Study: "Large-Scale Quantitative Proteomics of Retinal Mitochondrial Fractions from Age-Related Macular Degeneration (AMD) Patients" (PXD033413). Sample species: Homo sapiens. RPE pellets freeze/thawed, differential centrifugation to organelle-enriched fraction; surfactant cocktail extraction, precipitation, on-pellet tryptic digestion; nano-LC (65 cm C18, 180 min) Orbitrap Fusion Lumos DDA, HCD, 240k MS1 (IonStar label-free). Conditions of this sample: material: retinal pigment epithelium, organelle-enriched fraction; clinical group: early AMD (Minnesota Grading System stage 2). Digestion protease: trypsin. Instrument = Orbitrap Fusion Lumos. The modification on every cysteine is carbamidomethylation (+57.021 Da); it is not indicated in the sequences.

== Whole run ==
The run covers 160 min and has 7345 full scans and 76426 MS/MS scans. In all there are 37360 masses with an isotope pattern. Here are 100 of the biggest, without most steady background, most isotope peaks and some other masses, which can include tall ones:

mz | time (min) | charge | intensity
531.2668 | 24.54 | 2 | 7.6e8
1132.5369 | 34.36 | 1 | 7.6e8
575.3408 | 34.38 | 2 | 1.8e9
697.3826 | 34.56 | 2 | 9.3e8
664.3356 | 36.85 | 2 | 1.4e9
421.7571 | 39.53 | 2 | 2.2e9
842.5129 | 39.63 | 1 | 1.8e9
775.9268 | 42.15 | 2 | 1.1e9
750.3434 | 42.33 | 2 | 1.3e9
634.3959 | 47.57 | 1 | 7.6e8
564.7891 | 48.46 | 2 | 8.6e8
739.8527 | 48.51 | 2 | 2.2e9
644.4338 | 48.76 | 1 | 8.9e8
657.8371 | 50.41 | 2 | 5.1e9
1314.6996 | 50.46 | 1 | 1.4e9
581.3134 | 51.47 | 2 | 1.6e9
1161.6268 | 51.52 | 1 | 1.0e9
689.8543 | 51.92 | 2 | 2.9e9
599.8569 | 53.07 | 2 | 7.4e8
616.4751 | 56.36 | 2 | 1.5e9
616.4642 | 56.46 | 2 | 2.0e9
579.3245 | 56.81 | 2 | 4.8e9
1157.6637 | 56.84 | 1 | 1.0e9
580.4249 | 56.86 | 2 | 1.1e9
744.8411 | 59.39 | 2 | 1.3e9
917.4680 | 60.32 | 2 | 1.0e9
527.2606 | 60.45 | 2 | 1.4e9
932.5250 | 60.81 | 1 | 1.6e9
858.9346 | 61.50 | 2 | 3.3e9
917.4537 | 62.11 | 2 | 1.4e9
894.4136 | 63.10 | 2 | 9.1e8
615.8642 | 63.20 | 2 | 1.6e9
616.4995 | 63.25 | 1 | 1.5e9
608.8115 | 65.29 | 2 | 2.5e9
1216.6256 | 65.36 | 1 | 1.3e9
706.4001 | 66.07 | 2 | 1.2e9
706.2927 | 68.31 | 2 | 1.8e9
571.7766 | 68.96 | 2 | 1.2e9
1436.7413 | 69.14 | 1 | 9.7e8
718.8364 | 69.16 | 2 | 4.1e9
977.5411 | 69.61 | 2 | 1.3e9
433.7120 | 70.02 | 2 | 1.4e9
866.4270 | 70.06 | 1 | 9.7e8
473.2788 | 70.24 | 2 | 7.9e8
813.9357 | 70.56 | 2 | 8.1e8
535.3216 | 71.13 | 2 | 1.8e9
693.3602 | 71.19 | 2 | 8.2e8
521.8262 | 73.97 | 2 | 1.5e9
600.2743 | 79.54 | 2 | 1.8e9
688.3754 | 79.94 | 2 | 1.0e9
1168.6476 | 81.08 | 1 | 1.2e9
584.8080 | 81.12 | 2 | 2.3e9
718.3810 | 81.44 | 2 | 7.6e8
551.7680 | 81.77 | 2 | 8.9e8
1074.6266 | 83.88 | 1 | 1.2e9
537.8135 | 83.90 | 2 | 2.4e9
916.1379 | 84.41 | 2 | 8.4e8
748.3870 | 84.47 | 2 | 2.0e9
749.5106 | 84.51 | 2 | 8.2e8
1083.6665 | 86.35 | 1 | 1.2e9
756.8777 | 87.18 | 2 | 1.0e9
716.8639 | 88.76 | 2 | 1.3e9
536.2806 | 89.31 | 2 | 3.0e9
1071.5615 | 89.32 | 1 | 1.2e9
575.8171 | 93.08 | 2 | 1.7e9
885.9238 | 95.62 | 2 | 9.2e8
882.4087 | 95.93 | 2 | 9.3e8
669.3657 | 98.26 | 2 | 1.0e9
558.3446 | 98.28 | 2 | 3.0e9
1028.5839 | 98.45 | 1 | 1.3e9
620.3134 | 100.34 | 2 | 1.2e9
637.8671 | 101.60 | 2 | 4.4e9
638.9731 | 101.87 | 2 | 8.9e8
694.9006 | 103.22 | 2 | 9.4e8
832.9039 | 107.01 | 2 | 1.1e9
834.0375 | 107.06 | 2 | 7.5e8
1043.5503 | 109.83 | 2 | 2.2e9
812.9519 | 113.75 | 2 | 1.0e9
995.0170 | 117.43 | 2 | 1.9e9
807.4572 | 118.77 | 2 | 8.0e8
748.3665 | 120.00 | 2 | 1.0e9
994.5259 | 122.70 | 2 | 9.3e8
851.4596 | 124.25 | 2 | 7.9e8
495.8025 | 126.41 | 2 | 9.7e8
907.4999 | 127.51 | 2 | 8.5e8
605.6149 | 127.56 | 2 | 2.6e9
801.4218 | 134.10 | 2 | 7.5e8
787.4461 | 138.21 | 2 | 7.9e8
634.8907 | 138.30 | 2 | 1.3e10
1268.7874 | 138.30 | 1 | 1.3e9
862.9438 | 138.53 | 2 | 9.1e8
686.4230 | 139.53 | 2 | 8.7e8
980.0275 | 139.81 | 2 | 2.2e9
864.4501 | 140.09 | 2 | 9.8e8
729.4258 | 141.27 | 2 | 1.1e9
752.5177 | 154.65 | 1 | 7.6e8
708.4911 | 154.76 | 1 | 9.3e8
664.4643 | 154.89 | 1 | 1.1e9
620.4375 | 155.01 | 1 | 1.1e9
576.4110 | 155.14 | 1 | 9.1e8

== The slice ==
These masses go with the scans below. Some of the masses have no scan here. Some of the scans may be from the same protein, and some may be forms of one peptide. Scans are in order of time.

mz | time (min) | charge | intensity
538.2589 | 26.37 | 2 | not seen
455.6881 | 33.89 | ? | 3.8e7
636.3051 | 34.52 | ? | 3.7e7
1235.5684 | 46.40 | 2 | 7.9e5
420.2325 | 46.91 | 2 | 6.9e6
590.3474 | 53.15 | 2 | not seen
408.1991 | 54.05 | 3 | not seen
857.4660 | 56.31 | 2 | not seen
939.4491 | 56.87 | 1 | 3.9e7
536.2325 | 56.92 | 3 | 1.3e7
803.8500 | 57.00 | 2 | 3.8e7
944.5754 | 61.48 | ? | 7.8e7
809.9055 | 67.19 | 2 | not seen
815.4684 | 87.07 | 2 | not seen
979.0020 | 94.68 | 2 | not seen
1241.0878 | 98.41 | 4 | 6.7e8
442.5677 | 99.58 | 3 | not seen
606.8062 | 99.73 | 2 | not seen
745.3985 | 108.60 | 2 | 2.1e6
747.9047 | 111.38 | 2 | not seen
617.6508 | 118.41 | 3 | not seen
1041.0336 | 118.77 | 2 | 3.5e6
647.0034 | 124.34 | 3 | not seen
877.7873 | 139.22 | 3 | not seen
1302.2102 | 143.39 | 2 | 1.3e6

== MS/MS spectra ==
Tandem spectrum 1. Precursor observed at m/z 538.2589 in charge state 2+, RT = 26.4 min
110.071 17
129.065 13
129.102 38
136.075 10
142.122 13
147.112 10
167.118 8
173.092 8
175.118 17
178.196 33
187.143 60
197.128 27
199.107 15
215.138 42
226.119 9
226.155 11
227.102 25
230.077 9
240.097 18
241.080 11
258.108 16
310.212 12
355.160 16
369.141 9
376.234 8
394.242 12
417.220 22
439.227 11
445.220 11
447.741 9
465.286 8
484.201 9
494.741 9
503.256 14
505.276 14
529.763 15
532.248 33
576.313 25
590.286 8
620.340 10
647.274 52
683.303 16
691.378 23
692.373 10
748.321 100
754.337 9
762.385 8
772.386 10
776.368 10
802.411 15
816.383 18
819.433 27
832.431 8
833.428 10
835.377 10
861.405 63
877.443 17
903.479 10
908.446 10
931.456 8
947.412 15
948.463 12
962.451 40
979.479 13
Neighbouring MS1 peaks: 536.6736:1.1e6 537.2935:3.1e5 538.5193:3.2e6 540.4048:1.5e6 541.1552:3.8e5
Peptide: KMVEDYYK
ID confidence: 90%
Also possible: none close
Protein: Plexin-B2 (PLXNB2, O15031)
Interpreted peaks: 129.10: y1-H2O; 136.08: Y immonium; 147.11: y1; 748.32: b6-H2O; 816.38: y6; 947.41: y7

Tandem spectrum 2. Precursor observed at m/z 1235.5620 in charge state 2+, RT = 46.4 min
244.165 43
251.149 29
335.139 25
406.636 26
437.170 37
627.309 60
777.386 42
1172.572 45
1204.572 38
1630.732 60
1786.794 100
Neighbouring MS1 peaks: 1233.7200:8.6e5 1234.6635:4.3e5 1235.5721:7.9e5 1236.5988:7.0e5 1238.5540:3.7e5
Peptide: HISPDQVPVEYGGTM(+15.99)TDPDGNPK
ID confidence: 60%
Also possible: none close
Protein: SEC14-like protein 2 (SEC14L2, O76054), if the peptide is right
Interpreted peaks: 244.17: y2; 251.15: b2; 627.31: y6; 777.39: b7

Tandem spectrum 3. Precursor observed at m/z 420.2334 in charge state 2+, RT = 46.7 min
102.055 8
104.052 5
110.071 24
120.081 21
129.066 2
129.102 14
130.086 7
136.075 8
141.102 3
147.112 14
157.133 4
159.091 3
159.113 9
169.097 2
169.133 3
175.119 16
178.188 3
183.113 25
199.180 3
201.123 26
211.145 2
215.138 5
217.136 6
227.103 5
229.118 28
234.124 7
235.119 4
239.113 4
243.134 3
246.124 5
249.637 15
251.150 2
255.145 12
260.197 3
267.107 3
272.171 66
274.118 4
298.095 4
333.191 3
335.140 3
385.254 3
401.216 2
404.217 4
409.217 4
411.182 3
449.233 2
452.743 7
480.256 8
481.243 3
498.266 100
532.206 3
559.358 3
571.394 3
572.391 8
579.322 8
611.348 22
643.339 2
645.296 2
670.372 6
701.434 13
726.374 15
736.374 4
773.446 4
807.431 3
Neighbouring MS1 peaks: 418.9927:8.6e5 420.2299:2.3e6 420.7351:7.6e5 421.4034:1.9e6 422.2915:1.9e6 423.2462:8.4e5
Peptide: LDIPEPR
ID confidence: 98%
Also possible: none close
Protein: Plexin-B2 (PLXNB2, O15031) (or a close relative)
Interpreted peaks: 102.06: E immonium; 175.12: y1; 201.12: a2; 211.15: int(IP); 227.10: int(PE); 229.12: b2; 249.64: y4^2; 255.15: y2-NH3; 272.17: y2; 401.22: y3; 480.26: y4-H2O; 481.24: y4-NH3; 498.27: y4; 611.35: y5; 726.37: y6

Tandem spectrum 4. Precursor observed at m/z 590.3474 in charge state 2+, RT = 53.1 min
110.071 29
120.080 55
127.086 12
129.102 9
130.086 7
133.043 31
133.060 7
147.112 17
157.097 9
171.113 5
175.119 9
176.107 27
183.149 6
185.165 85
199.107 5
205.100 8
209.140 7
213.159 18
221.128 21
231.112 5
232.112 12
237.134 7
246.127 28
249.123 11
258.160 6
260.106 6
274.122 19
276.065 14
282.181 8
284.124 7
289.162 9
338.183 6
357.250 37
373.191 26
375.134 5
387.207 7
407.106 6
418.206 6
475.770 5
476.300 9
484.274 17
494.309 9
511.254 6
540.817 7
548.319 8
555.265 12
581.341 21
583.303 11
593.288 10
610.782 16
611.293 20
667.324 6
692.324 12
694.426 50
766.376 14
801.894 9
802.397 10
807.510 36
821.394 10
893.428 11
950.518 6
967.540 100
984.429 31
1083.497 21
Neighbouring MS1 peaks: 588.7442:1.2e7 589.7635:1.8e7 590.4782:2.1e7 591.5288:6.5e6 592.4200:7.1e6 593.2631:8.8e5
Peptide: VICILSHPIK
ID confidence: 99%
Also possible: none close
Protein: Rab GDP dissociation inhibitor beta (GDI2, P50395)
Interpreted peaks: 110.07: H immonium; 129.10: y1-H2O; 130.09: y1-NH3; 133.04: C(cam) immonium; 147.11: y1; 185.17: a2; 213.16: b2; 246.13: int(IC-CO); 274.12: int(IC); 338.18: int(LSH); 357.25: y3; 373.19: b3; 387.21: int(ICI); 476.30: y4-H2O; 484.27: y8^2; 494.31: y4; 540.82: y9^2; 581.34: y5; 694.43: y6; 807.51: y7; 950.52: y8-NH3; 967.54: y8

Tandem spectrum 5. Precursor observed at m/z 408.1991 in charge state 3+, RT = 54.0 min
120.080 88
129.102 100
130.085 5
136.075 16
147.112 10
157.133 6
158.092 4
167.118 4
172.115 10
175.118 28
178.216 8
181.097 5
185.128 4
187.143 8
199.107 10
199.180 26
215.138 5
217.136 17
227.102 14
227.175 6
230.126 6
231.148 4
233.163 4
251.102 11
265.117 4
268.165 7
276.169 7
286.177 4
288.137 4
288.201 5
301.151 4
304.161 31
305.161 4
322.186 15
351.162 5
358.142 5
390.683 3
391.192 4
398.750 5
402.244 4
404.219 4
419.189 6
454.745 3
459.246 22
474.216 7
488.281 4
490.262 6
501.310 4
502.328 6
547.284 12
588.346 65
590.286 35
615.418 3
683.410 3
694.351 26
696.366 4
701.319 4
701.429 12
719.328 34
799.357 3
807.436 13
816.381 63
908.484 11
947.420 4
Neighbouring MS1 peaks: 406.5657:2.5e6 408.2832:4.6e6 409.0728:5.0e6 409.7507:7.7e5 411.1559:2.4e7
Peptide: FKMPEMHFR
ID confidence: 99%
Also possible: none close
Protein: Neuroblast differentiation-associated protein AHNAK (AHNAK, Q09666)
Interpreted peaks: 120.08: F immonium; 158.09: y1-NH3; 175.12: y1; 230.13: y3^2; 276.17: b2; 305.16: y2-NH3; 322.19: y2; 351.16: y5-H2O^2; 358.14: int(MPE); 459.25: y3; 474.22: y7^2; 590.29: y4; 701.32: y5-H2O; 719.33: y5; 799.36: y6-NH3; 816.38: y6; 947.42: y7

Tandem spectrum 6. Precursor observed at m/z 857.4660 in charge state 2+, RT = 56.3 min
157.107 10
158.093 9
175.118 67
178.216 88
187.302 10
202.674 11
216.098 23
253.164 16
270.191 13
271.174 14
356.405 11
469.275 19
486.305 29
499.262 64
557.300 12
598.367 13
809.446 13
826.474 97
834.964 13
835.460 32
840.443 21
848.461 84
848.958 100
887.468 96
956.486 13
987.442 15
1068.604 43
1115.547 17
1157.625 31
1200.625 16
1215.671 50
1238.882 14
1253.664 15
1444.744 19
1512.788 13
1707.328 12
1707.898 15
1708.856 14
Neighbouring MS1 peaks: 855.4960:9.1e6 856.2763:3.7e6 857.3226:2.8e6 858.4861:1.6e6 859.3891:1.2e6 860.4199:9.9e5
Peptide: LRNDFPDEKIPTLR
ID confidence: 99%
Also possible: none close
Protein: Glycerophosphodiester phosphodiesterase 1 (GDE1, Q9NZC3)
Interpreted peaks: 157.11: y1-H2O; 158.09: y1-NH3; 175.12: y1; 253.16: b2-NH3; 270.19: b2; 271.17: y2-NH3; 469.28: y4-NH3; 486.31: y4; 499.26: b4; 848.46: p-H2O^2; 848.96: p-NH3^2; 987.44: b8; 1068.60: y9; 1115.55: b9; 1215.67: y10; 1444.74: y12

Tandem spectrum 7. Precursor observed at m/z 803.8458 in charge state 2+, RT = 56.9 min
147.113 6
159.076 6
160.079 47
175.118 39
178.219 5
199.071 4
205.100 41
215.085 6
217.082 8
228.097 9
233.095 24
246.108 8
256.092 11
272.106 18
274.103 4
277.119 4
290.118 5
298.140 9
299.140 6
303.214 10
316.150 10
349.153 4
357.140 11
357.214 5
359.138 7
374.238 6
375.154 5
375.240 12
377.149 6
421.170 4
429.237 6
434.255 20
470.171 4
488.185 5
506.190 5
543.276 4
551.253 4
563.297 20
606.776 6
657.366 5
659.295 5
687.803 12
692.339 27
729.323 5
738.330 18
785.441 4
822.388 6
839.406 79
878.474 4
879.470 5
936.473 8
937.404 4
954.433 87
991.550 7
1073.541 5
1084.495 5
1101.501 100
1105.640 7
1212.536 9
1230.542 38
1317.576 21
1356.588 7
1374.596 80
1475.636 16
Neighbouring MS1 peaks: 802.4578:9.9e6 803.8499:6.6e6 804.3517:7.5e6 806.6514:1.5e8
Peptide: MTGSEFDFEEMKR
ID confidence: 99%
Also possible: none close
Protein: Rab GDP dissociation inhibitor beta (GDI2, P50395)
Interpreted peaks: 159.08: int(TG); 175.12: y1; 199.07: int(SE-H2O); 205.10: a2; 215.09: b2-H2O; 217.08: int(SE); 228.10: int(TGS-H2O); 233.10: b2; 246.11: int(TGS); 256.09: int(GSE-H2O); 272.11: b3-H2O; 274.10: int(GSE); 277.12: int(EF); 290.12: b3; 303.21: y2; 349.15: a4; 359.14: b4-H2O; 377.15: b4; 421.17: int(GSEF); 434.26: y3; 488.19: b5-H2O; 506.19: b5; 551.25: y8^2; 563.30: y4; 606.78: y9-H2O^2; 659.30: y10^2; 687.80: y11^2; 692.34: y5; 729.32: y12-H2O^2; 738.33: y12^2; 822.39: y6-NH3; 839.41: y6; 937.40: y7-NH3; 954.43: y7; 1101.50: y8; 1212.54: y9-H2O; 1230.54: y9; 1317.58: y10; 1356.59: y11-H2O; 1374.60: y11; 1475.64: y12

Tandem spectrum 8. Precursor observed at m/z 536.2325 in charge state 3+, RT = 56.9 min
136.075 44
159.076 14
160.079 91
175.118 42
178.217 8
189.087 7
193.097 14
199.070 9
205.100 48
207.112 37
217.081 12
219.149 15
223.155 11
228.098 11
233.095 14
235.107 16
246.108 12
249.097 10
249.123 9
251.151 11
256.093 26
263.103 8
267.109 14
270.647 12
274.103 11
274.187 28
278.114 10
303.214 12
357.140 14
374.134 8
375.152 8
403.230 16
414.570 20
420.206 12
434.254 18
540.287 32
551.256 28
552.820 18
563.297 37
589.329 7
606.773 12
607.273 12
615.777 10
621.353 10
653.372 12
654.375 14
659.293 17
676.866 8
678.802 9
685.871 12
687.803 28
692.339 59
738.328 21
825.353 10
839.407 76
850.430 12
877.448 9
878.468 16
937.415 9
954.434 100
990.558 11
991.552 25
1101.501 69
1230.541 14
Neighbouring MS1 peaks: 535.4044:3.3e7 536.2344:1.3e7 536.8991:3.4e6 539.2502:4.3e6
The same neutral mass as scan 7, at another charge and at about the same time. The peaks in common include that scan's y6, y7, y8, y8^2, y9, y10^2, y11^2 and y12^2.
Peptide: MTGSEFDFEEMKR
ID confidence: 99%
Also possible: none close
Protein: Rab GDP dissociation inhibitor beta (GDI2, P50395)
Interpreted peaks: 159.08: int(TG); 175.12: y1; 189.09: int(SE-CO); 199.07: int(SE-H2O); 205.10: a2; 217.08: int(SE); 228.10: int(TGS-H2O); 233.10: b2; 235.11: int(FD-CO); 246.11: int(TGS); 256.09: int(GSE-H2O); 263.10: int(FD); 274.10: int(GSE); 303.21: y2; 375.15: int(TGSE); 420.21: y6^2; 434.25: y3; 551.26: y8^2; 563.30: y4; 606.77: y9-H2O^2; 607.27: y9-H2O^2 iso1; 615.78: y9^2; 659.29: y10^2; 678.80: y11-H2O^2; 687.80: y11^2; 692.34: y5; 738.33: y12^2; 839.41: y6; 937.42: y7-NH3; 954.43: y7; 1101.50: y8; 1230.54: y9

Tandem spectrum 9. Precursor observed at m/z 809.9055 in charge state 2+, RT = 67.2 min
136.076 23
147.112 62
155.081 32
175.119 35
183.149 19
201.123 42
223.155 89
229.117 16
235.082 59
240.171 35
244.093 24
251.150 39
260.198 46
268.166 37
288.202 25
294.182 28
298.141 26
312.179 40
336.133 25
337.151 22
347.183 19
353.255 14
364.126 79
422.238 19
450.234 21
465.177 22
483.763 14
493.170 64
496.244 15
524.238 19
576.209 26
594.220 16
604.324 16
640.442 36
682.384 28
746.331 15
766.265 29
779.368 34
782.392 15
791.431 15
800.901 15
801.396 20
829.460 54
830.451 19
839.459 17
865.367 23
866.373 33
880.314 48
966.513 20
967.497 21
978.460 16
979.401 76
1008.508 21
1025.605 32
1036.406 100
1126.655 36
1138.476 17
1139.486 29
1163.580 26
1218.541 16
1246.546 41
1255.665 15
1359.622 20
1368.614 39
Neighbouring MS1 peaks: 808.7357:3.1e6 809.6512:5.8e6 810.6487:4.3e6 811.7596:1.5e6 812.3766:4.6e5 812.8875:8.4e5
Peptide: HN(-17.03)EETGDNVGPLIIK
ID confidence: 75%
Also possible: none close
Protein: CDGSH iron-sulfur domain-containing protein 1 (CISD1, Q9NZ45), if the peptide is right
Interpreted peaks: 147.11: y1; 235.08: b2; 260.20: y2; 268.17: int(GPL); 336.13: a3; 364.13: b3; 465.18: a4; 493.17: b4; 576.21: b5-H2O; 594.22: b5; 640.44: y6; 766.27: b7; 800.90: p-H2O^2; 801.40: p-NH3^2; 880.31: b8; 1025.61: y10; 1036.41: b10; 1126.66: y11; 1218.54: a12; 1246.55: b12; 1359.62: b13

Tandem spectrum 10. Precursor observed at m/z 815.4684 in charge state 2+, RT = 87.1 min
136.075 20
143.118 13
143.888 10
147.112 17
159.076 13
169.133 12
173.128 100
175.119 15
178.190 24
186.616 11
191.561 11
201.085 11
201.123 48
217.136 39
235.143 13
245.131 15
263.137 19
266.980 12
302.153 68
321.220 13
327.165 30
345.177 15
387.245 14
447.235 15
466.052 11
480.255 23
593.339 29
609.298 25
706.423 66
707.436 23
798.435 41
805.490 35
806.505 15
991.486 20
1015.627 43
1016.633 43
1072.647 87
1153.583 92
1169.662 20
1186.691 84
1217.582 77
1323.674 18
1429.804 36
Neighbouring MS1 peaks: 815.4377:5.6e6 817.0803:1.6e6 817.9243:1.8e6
Peptide: TVSGVNGPLVILD(-18.01)HVK
ID confidence: 85%
Also possible: none close
Protein: V-type proton ATPase subunit B, brain isoform (ATP6V1B2, P21281)
Interpreted peaks: 147.11: y1; 173.13: a2; 201.12: b2; 327.17: b4-H2O; 345.18: b4; 447.24: int(LD(-18.01)HV); 480.26: y4; 593.34: y5; 706.42: y6; 805.49: y7; 1015.63: y9; 1016.63: y9 iso1; 1072.65: y10; 1169.66: y11-NH3; 1186.69: y11; 1429.80: y14

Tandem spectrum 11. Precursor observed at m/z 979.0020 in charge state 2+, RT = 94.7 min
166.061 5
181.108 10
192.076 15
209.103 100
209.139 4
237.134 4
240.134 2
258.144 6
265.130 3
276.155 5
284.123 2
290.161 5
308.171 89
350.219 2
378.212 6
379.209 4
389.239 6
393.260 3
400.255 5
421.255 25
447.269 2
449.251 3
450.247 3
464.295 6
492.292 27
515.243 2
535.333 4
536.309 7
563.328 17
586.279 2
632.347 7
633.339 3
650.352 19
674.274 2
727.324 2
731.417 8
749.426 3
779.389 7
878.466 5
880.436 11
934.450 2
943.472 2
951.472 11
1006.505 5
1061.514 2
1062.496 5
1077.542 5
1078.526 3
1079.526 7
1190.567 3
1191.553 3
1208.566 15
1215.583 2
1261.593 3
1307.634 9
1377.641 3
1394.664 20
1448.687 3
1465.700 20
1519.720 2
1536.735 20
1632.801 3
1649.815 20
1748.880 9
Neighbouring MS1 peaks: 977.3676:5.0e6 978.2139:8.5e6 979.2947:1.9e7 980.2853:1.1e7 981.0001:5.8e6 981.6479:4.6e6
Peptide: AHVLAASVEQATENFLEK
ID confidence: 99%
Also possible: none close
Protein: Catenin alpha-1 (CTNNA1, P35221)
Interpreted peaks: 181.11: a2; 209.10: b2; 209.14: int(HV-CO); 237.13: int(HV); 258.14: y2-H2O; 276.16: y2; 290.16: b3-H2O; 308.17: b3; 350.22: int(HVL); 389.24: y3; 393.26: a4; 421.26: b4; 464.30: a5; 492.29: b5; 535.33: a6; 536.31: y4; 563.33: b6; 632.35: b7-H2O; 650.35: b7; 731.42: b8-H2O; 749.43: b8; 779.39: y6; 878.47: b9; 880.44: y7; 934.45: y8-NH3; 943.47: y17^2; 951.47: y8; 1006.51: b10; 1061.51: y9-H2O; 1062.50: y9-NH3; 1077.54: b11; 1079.53: y9; 1190.57: y10-H2O; 1191.55: y10-NH3; 1208.57: y10; 1307.63: b13; 1377.64: y12-NH3; 1394.66: y12; 1448.69: y13-NH3; 1465.70: y13; 1519.72: y14-NH3; 1536.74: y14; 1632.80: y15-NH3; 1649.82: y15; 1748.88: y16

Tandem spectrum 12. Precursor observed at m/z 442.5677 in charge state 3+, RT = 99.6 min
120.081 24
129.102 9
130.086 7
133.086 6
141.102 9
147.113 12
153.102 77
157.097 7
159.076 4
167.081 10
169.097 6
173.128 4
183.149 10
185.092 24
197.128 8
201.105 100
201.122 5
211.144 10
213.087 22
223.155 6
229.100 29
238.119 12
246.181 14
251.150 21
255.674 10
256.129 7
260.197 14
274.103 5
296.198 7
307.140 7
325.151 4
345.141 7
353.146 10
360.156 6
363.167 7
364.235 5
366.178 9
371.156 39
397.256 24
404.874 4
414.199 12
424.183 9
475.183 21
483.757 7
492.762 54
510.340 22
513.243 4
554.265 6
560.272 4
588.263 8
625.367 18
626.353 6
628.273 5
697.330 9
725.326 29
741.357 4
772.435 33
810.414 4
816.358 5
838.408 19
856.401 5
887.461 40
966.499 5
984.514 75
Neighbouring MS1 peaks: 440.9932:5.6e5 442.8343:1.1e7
Peptide: IPMPDFDLHLK
ID confidence: 99%
Also possible: none close
Protein: Neuroblast differentiation-associated protein AHNAK (AHNAK, Q09666)
Interpreted peaks: 120.08: F immonium; 129.10: y1-H2O; 130.09: y1-NH3; 147.11: y1; 183.15: a2; 211.14: b2; 255.67: y4^2; 260.20: y2; 360.16: int(PDF); 364.24: int(LHL); 366.18: int(DLH); 397.26: y3; 404.87: y10^3; 475.18: int(PDFD); 483.76: y8-H2O^2; 492.76: y8^2; 510.34: y4; 513.24: int(FDLH); 554.27: b5; 588.26: int(PDFDL); 625.37: y5; 725.33: int(PDFDLH); 772.44: y6; 816.36: b7; 887.46: y7; 966.50: y8-H2O; 984.51: y8

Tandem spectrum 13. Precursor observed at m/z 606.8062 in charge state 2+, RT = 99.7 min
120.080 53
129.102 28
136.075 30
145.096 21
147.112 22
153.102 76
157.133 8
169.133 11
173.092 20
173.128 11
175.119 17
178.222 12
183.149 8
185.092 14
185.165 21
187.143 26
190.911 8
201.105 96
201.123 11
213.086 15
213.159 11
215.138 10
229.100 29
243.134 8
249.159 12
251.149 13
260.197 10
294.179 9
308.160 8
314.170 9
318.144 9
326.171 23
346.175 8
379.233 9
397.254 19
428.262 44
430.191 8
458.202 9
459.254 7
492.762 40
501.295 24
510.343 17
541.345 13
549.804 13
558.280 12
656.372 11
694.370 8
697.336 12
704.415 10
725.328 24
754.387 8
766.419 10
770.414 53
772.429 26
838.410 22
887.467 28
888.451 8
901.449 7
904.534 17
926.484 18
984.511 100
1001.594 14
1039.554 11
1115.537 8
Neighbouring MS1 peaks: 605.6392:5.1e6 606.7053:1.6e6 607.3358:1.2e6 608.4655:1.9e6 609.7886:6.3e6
Compared with scan 12, this peptide measures about 113.08 Da lighter. Shared peaks include scan 12's y1, y2, y3, y4, y6, y7, y8 and y8^2.
Peptide: PMPDFDLHLK
ID confidence: 99%
Also possible: none close
Protein: Neuroblast differentiation-associated protein AHNAK (AHNAK, Q09666)
Interpreted peaks: 120.08: F immonium; 129.10: y1-H2O; 147.11: y1; 201.11: a2; 229.10: b2; 260.20: y2; 397.25: y3; 492.76: y8^2; 510.34: y4; 558.28: y9^2; 725.33: int(PDFDLH); 772.43: y6; 887.47: y7; 984.51: y8; 1115.54: y9

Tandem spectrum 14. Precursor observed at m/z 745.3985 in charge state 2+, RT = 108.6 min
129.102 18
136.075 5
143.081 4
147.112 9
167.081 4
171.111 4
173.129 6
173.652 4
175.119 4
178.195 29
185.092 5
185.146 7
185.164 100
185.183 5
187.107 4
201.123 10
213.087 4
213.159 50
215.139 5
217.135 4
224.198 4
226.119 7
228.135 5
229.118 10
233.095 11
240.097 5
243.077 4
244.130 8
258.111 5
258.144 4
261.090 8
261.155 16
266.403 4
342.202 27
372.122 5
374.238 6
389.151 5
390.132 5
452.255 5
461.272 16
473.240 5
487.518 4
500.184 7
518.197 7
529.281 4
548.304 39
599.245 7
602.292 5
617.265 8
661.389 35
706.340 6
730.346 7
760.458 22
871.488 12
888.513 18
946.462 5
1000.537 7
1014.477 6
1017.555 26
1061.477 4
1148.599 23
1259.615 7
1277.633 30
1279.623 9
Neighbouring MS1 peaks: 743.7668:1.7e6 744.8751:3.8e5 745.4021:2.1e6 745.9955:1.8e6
Peptide: LVEMEQVLSSLNK
ID confidence: 99%
Also possible: none close
Protein: ABC-type organic anion transporter ABCA8 (ABCA8, O94911)
Interpreted peaks: 129.10: y1-H2O; 147.11: y1; 173.13: int(LS-CO); 185.16: a2; 201.12: int(LS); 213.16: b2; 228.14: int(QV); 229.12: int(VE); 233.10: int(EM-CO); 244.13: y2-NH3; 261.09: int(EM); 261.16: y2; 342.20: b3; 372.12: int(EME-H2O); 374.24: y3; 389.15: int(MEQ); 390.13: int(EME); 461.27: y4; 473.24: b4; 548.30: y5; 602.29: b5; 661.39: y6; 730.35: b6; 760.46: y7; 871.49: y8-NH3; 888.51: y8; 1000.54: y9-NH3; 1017.56: y9; 1148.60: y10; 1259.62: y11-H2O; 1277.63: y11

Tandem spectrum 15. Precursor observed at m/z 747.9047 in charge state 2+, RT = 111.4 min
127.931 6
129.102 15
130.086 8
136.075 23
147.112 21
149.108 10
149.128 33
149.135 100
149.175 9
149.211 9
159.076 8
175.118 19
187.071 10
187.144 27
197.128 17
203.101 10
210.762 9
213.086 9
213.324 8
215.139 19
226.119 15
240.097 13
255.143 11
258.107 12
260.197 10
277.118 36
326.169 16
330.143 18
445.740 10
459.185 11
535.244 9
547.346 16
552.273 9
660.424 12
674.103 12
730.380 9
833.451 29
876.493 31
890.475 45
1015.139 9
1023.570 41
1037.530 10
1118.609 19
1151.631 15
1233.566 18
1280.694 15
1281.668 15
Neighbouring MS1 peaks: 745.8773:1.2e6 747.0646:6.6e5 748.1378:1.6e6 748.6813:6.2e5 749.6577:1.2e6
Peptide: ITEQFESLSSILK
ID confidence: 99%
Also possible: none close
Protein: Sorting nexin-13 (SNX13, Q9Y5W8)
Interpreted peaks: 129.10: y1-H2O; 130.09: y1-NH3; 147.11: y1; 187.14: a2; 197.13: b2-H2O; 215.14: b2; 260.20: y2; 326.17: b3-H2O; 547.35: y5; 660.42: y6; 876.49: y8; 1023.57: y9; 1151.63: y10

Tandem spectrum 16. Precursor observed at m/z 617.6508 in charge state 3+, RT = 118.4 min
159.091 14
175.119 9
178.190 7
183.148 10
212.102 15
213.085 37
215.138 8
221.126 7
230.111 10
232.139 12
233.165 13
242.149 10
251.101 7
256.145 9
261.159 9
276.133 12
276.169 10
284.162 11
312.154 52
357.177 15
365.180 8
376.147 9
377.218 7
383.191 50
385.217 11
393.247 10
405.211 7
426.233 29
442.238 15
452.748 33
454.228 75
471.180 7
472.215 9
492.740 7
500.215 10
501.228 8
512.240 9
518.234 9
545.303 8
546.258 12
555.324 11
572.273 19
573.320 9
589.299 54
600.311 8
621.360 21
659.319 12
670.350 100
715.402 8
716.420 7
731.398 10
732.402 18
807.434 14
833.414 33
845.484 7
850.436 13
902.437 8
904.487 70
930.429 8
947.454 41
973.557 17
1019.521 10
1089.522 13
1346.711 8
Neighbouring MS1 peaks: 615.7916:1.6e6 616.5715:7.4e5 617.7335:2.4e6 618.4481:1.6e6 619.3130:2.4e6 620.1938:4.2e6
Peptide: RLDGIDYNPWVEFVK
ID confidence: 99%
Also possible: none close
Protein: Kynurenine--oxoglutarate transaminase 1 (KYAT1, Q16773)
Interpreted peaks: 159.09: W immonium; 385.22: b3; 393.25: y3; 442.24: b4; 452.75: y7^2; 555.32: b5; 621.36: y5; 659.32: int(PWVEF); 670.35: b6; 807.43: y6; 833.41: b7; 904.49: y7; 930.43: b8-NH3; 947.45: b8

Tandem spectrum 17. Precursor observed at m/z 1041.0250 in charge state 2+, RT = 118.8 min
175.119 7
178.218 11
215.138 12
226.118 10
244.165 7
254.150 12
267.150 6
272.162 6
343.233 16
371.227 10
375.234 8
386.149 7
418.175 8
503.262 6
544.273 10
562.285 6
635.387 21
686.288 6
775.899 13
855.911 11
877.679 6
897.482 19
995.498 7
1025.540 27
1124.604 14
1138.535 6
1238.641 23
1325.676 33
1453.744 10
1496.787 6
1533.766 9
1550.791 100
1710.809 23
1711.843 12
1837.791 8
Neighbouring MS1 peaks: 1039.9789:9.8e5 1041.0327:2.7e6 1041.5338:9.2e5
Peptide: LTGVCPQSNVQFDFLTVR
ID confidence: 99%
Also possible: none close
Protein: ABC-type organic anion transporter ABCA8 (ABCA8, O94911)
Interpreted peaks: 175.12: y1; 215.14: b2; 226.12: int(PQ); 244.17: a3; 254.15: b3-H2O; 272.16: b3; 343.23: a4; 371.23: b4; 375.23: y3; 386.15: int(CPQ); 418.18: int(TGVC); 635.39: y5; 775.90: y13^2; 855.91: y14^2; 897.48: y7; 1025.54: y8; 1124.60: y9; 1238.64: y10; 1325.68: y11; 1453.74: y12; 1533.77: y13-NH3; 1550.79: y13; 1710.81: y14

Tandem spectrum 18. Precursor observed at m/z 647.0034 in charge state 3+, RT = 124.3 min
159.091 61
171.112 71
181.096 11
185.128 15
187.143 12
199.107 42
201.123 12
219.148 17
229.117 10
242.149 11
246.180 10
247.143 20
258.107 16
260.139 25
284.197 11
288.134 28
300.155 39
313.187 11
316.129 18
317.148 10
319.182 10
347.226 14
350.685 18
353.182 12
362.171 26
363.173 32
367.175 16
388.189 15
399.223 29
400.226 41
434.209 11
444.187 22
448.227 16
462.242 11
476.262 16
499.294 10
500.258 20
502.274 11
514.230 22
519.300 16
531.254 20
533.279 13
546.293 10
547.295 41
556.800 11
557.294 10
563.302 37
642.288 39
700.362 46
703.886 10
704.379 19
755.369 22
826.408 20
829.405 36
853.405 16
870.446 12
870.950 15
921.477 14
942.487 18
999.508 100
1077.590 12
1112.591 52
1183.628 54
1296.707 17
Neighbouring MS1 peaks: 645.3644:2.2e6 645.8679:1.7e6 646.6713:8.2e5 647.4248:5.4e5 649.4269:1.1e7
Peptide: VERSAEGPGLPTGVERER
ID confidence: 60%
Also possible: none close
Protein: Supervillin (SVIL, O95425), if the peptide is right
Interpreted peaks: 201.12: a2; 229.12: b2; 547.30: b11^2; 557.29: y10^2; 826.41: b8; 829.41: y7-NH3

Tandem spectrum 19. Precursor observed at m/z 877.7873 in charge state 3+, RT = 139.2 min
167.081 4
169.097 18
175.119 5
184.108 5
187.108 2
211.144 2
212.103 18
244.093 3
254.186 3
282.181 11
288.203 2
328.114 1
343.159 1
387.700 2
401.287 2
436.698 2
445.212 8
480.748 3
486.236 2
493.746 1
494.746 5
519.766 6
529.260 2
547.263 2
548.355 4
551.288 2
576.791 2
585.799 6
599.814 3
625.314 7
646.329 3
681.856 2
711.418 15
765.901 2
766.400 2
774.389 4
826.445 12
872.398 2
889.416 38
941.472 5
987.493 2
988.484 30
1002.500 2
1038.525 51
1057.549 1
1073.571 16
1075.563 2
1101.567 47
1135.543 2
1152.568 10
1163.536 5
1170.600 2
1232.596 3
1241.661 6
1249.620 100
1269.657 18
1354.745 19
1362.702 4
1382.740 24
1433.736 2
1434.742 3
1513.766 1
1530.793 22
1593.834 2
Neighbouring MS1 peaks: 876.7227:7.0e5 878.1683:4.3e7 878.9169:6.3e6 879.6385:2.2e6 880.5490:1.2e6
Peptide: FRENVQDVLPALPNPDDYFLLR
ID confidence: 99%
Also possible: none close
Protein: SEC14-like protein 2 (SEC14L2, O76054) (or a close relative)
Interpreted peaks: 169.10: int(PA); 175.12: y1; 184.11: int(PN-CO); 211.14: int(LP); 212.10: int(PN); 244.09: int(EN); 282.18: int(LPA); 288.20: y2; 328.11: int(PDD); 343.16: int(ENV); 387.70: b6^2; 401.29: y3; 436.70: b7-NH3^2; 445.21: b7^2; 486.24: b8-NH3^2; 494.75: b8^2; 519.77: y8^2; 547.26: b4; 548.36: y4; 551.29: b9^2; 576.79: y9^2; 599.81: b10^2; 625.31: y10^2; 646.33: b5; 681.86: y11^2; 711.42: y5; 765.90: y13^2; 766.40: y13^2 iso1; 774.39: b6; 826.45: y6; 889.42: b7; 941.47: y7; 988.48: b8; 1038.53: y8; 1073.57: a9; 1101.57: b9; 1135.54: y9-NH3; 1152.57: y9; 1232.60: y10-NH3; 1241.66: a11; 1249.62: y10; 1269.66: b11; 1354.75: a12; 1362.70: y11; 1382.74: b12; 1433.74: y12; 1434.74: y12 iso1; 1513.77: y13-NH3; 1530.79: y13; 1593.83: b14

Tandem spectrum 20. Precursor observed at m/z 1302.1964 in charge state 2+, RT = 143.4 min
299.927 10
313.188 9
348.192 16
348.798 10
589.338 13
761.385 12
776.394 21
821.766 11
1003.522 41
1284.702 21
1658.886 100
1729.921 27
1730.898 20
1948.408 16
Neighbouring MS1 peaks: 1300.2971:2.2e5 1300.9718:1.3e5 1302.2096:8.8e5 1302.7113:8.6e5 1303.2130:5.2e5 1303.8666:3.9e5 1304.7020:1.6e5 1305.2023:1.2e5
Peptide: LAYVAAGDLAPINAFIGGLAAQEVMK
ID confidence: 90%
Also possible: none close
Protein: Ubiquitin-like modifier-activating enzyme 1 (UBA1, P22314)
Interpreted peaks: 313.19: int(GLAA); 348.19: b3; 589.34: b6; 761.39: b8; 776.39: y7; 1003.52: y10; 1658.89: y16; 1729.92: y17

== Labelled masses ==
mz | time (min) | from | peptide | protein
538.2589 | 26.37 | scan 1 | KMVEDYYK | PLXNB2
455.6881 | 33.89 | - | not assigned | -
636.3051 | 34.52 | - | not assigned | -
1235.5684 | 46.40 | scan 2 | HISPDQVPVEYGGTM(+15.99)TDPDGNPK (uncertain) | SEC14L2, if the peptide is right
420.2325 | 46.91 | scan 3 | LDIPEPR | PLXNB2 (or a close relative)
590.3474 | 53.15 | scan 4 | VICILSHPIK | GDI2
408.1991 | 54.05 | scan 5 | FKMPEMHFR | AHNAK
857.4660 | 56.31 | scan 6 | LRNDFPDEKIPTLR | GDE1
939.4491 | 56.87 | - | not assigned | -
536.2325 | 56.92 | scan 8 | MTGSEFDFEEMKR | GDI2
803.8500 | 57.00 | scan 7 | MTGSEFDFEEMKR | GDI2
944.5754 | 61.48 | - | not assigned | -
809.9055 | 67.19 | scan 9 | HN(-17.03)EETGDNVGPLIIK (uncertain) | CISD1, if the peptide is right
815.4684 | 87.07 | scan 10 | TVSGVNGPLVILD(-18.01)HVK | ATP6V1B2
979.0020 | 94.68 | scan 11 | AHVLAASVEQATENFLEK | CTNNA1
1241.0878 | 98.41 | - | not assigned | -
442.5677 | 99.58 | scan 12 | IPMPDFDLHLK | AHNAK
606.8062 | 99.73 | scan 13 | PMPDFDLHLK | AHNAK
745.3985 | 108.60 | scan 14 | LVEMEQVLSSLNK | ABCA8
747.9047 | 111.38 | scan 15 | ITEQFESLSSILK | SNX13
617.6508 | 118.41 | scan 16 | RLDGIDYNPWVEFVK | KYAT1
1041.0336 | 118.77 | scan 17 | LTGVCPQSNVQFDFLTVR | ABCA8
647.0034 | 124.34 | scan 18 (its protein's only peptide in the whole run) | VERSAEGPGLPTGVERER (uncertain) | SVIL, if the peptide is right (rests on one peptide)
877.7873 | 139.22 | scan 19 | FRENVQDVLPALPNPDDYFLLR | SEC14L2 (or a close relative)
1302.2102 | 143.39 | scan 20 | LAYVAAGDLAPINAFIGGLAAQEVMK | UBA1

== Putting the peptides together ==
- Scans 1 and 3: 2 peptides of Plexin-B2 (PLXNB2, O15031). These scans cover residues 1302-1308 and 1750-1757 of its 1838 residues. 1 of the peptides could also come from a close relative.
- Scans 4, 7 and 8: 2 peptides of Rab GDP dissociation inhibitor beta (GDI2, P50395). These scans cover residues 300-309 and 424-436 of its 445 residues.
- Scans 5, 12 and 13: 3 peptides of Neuroblast differentiation-associated protein AHNAK (AHNAK, Q09666). These scans cover residues 1055-1063 and 2963-2973 of its 5890 residues.
- Scans 14 and 17: 2 peptides of ABC-type organic anion transporter ABCA8 (ABCA8, O94911). These scans cover residues 559-576 and 818-830 of its 1621 residues.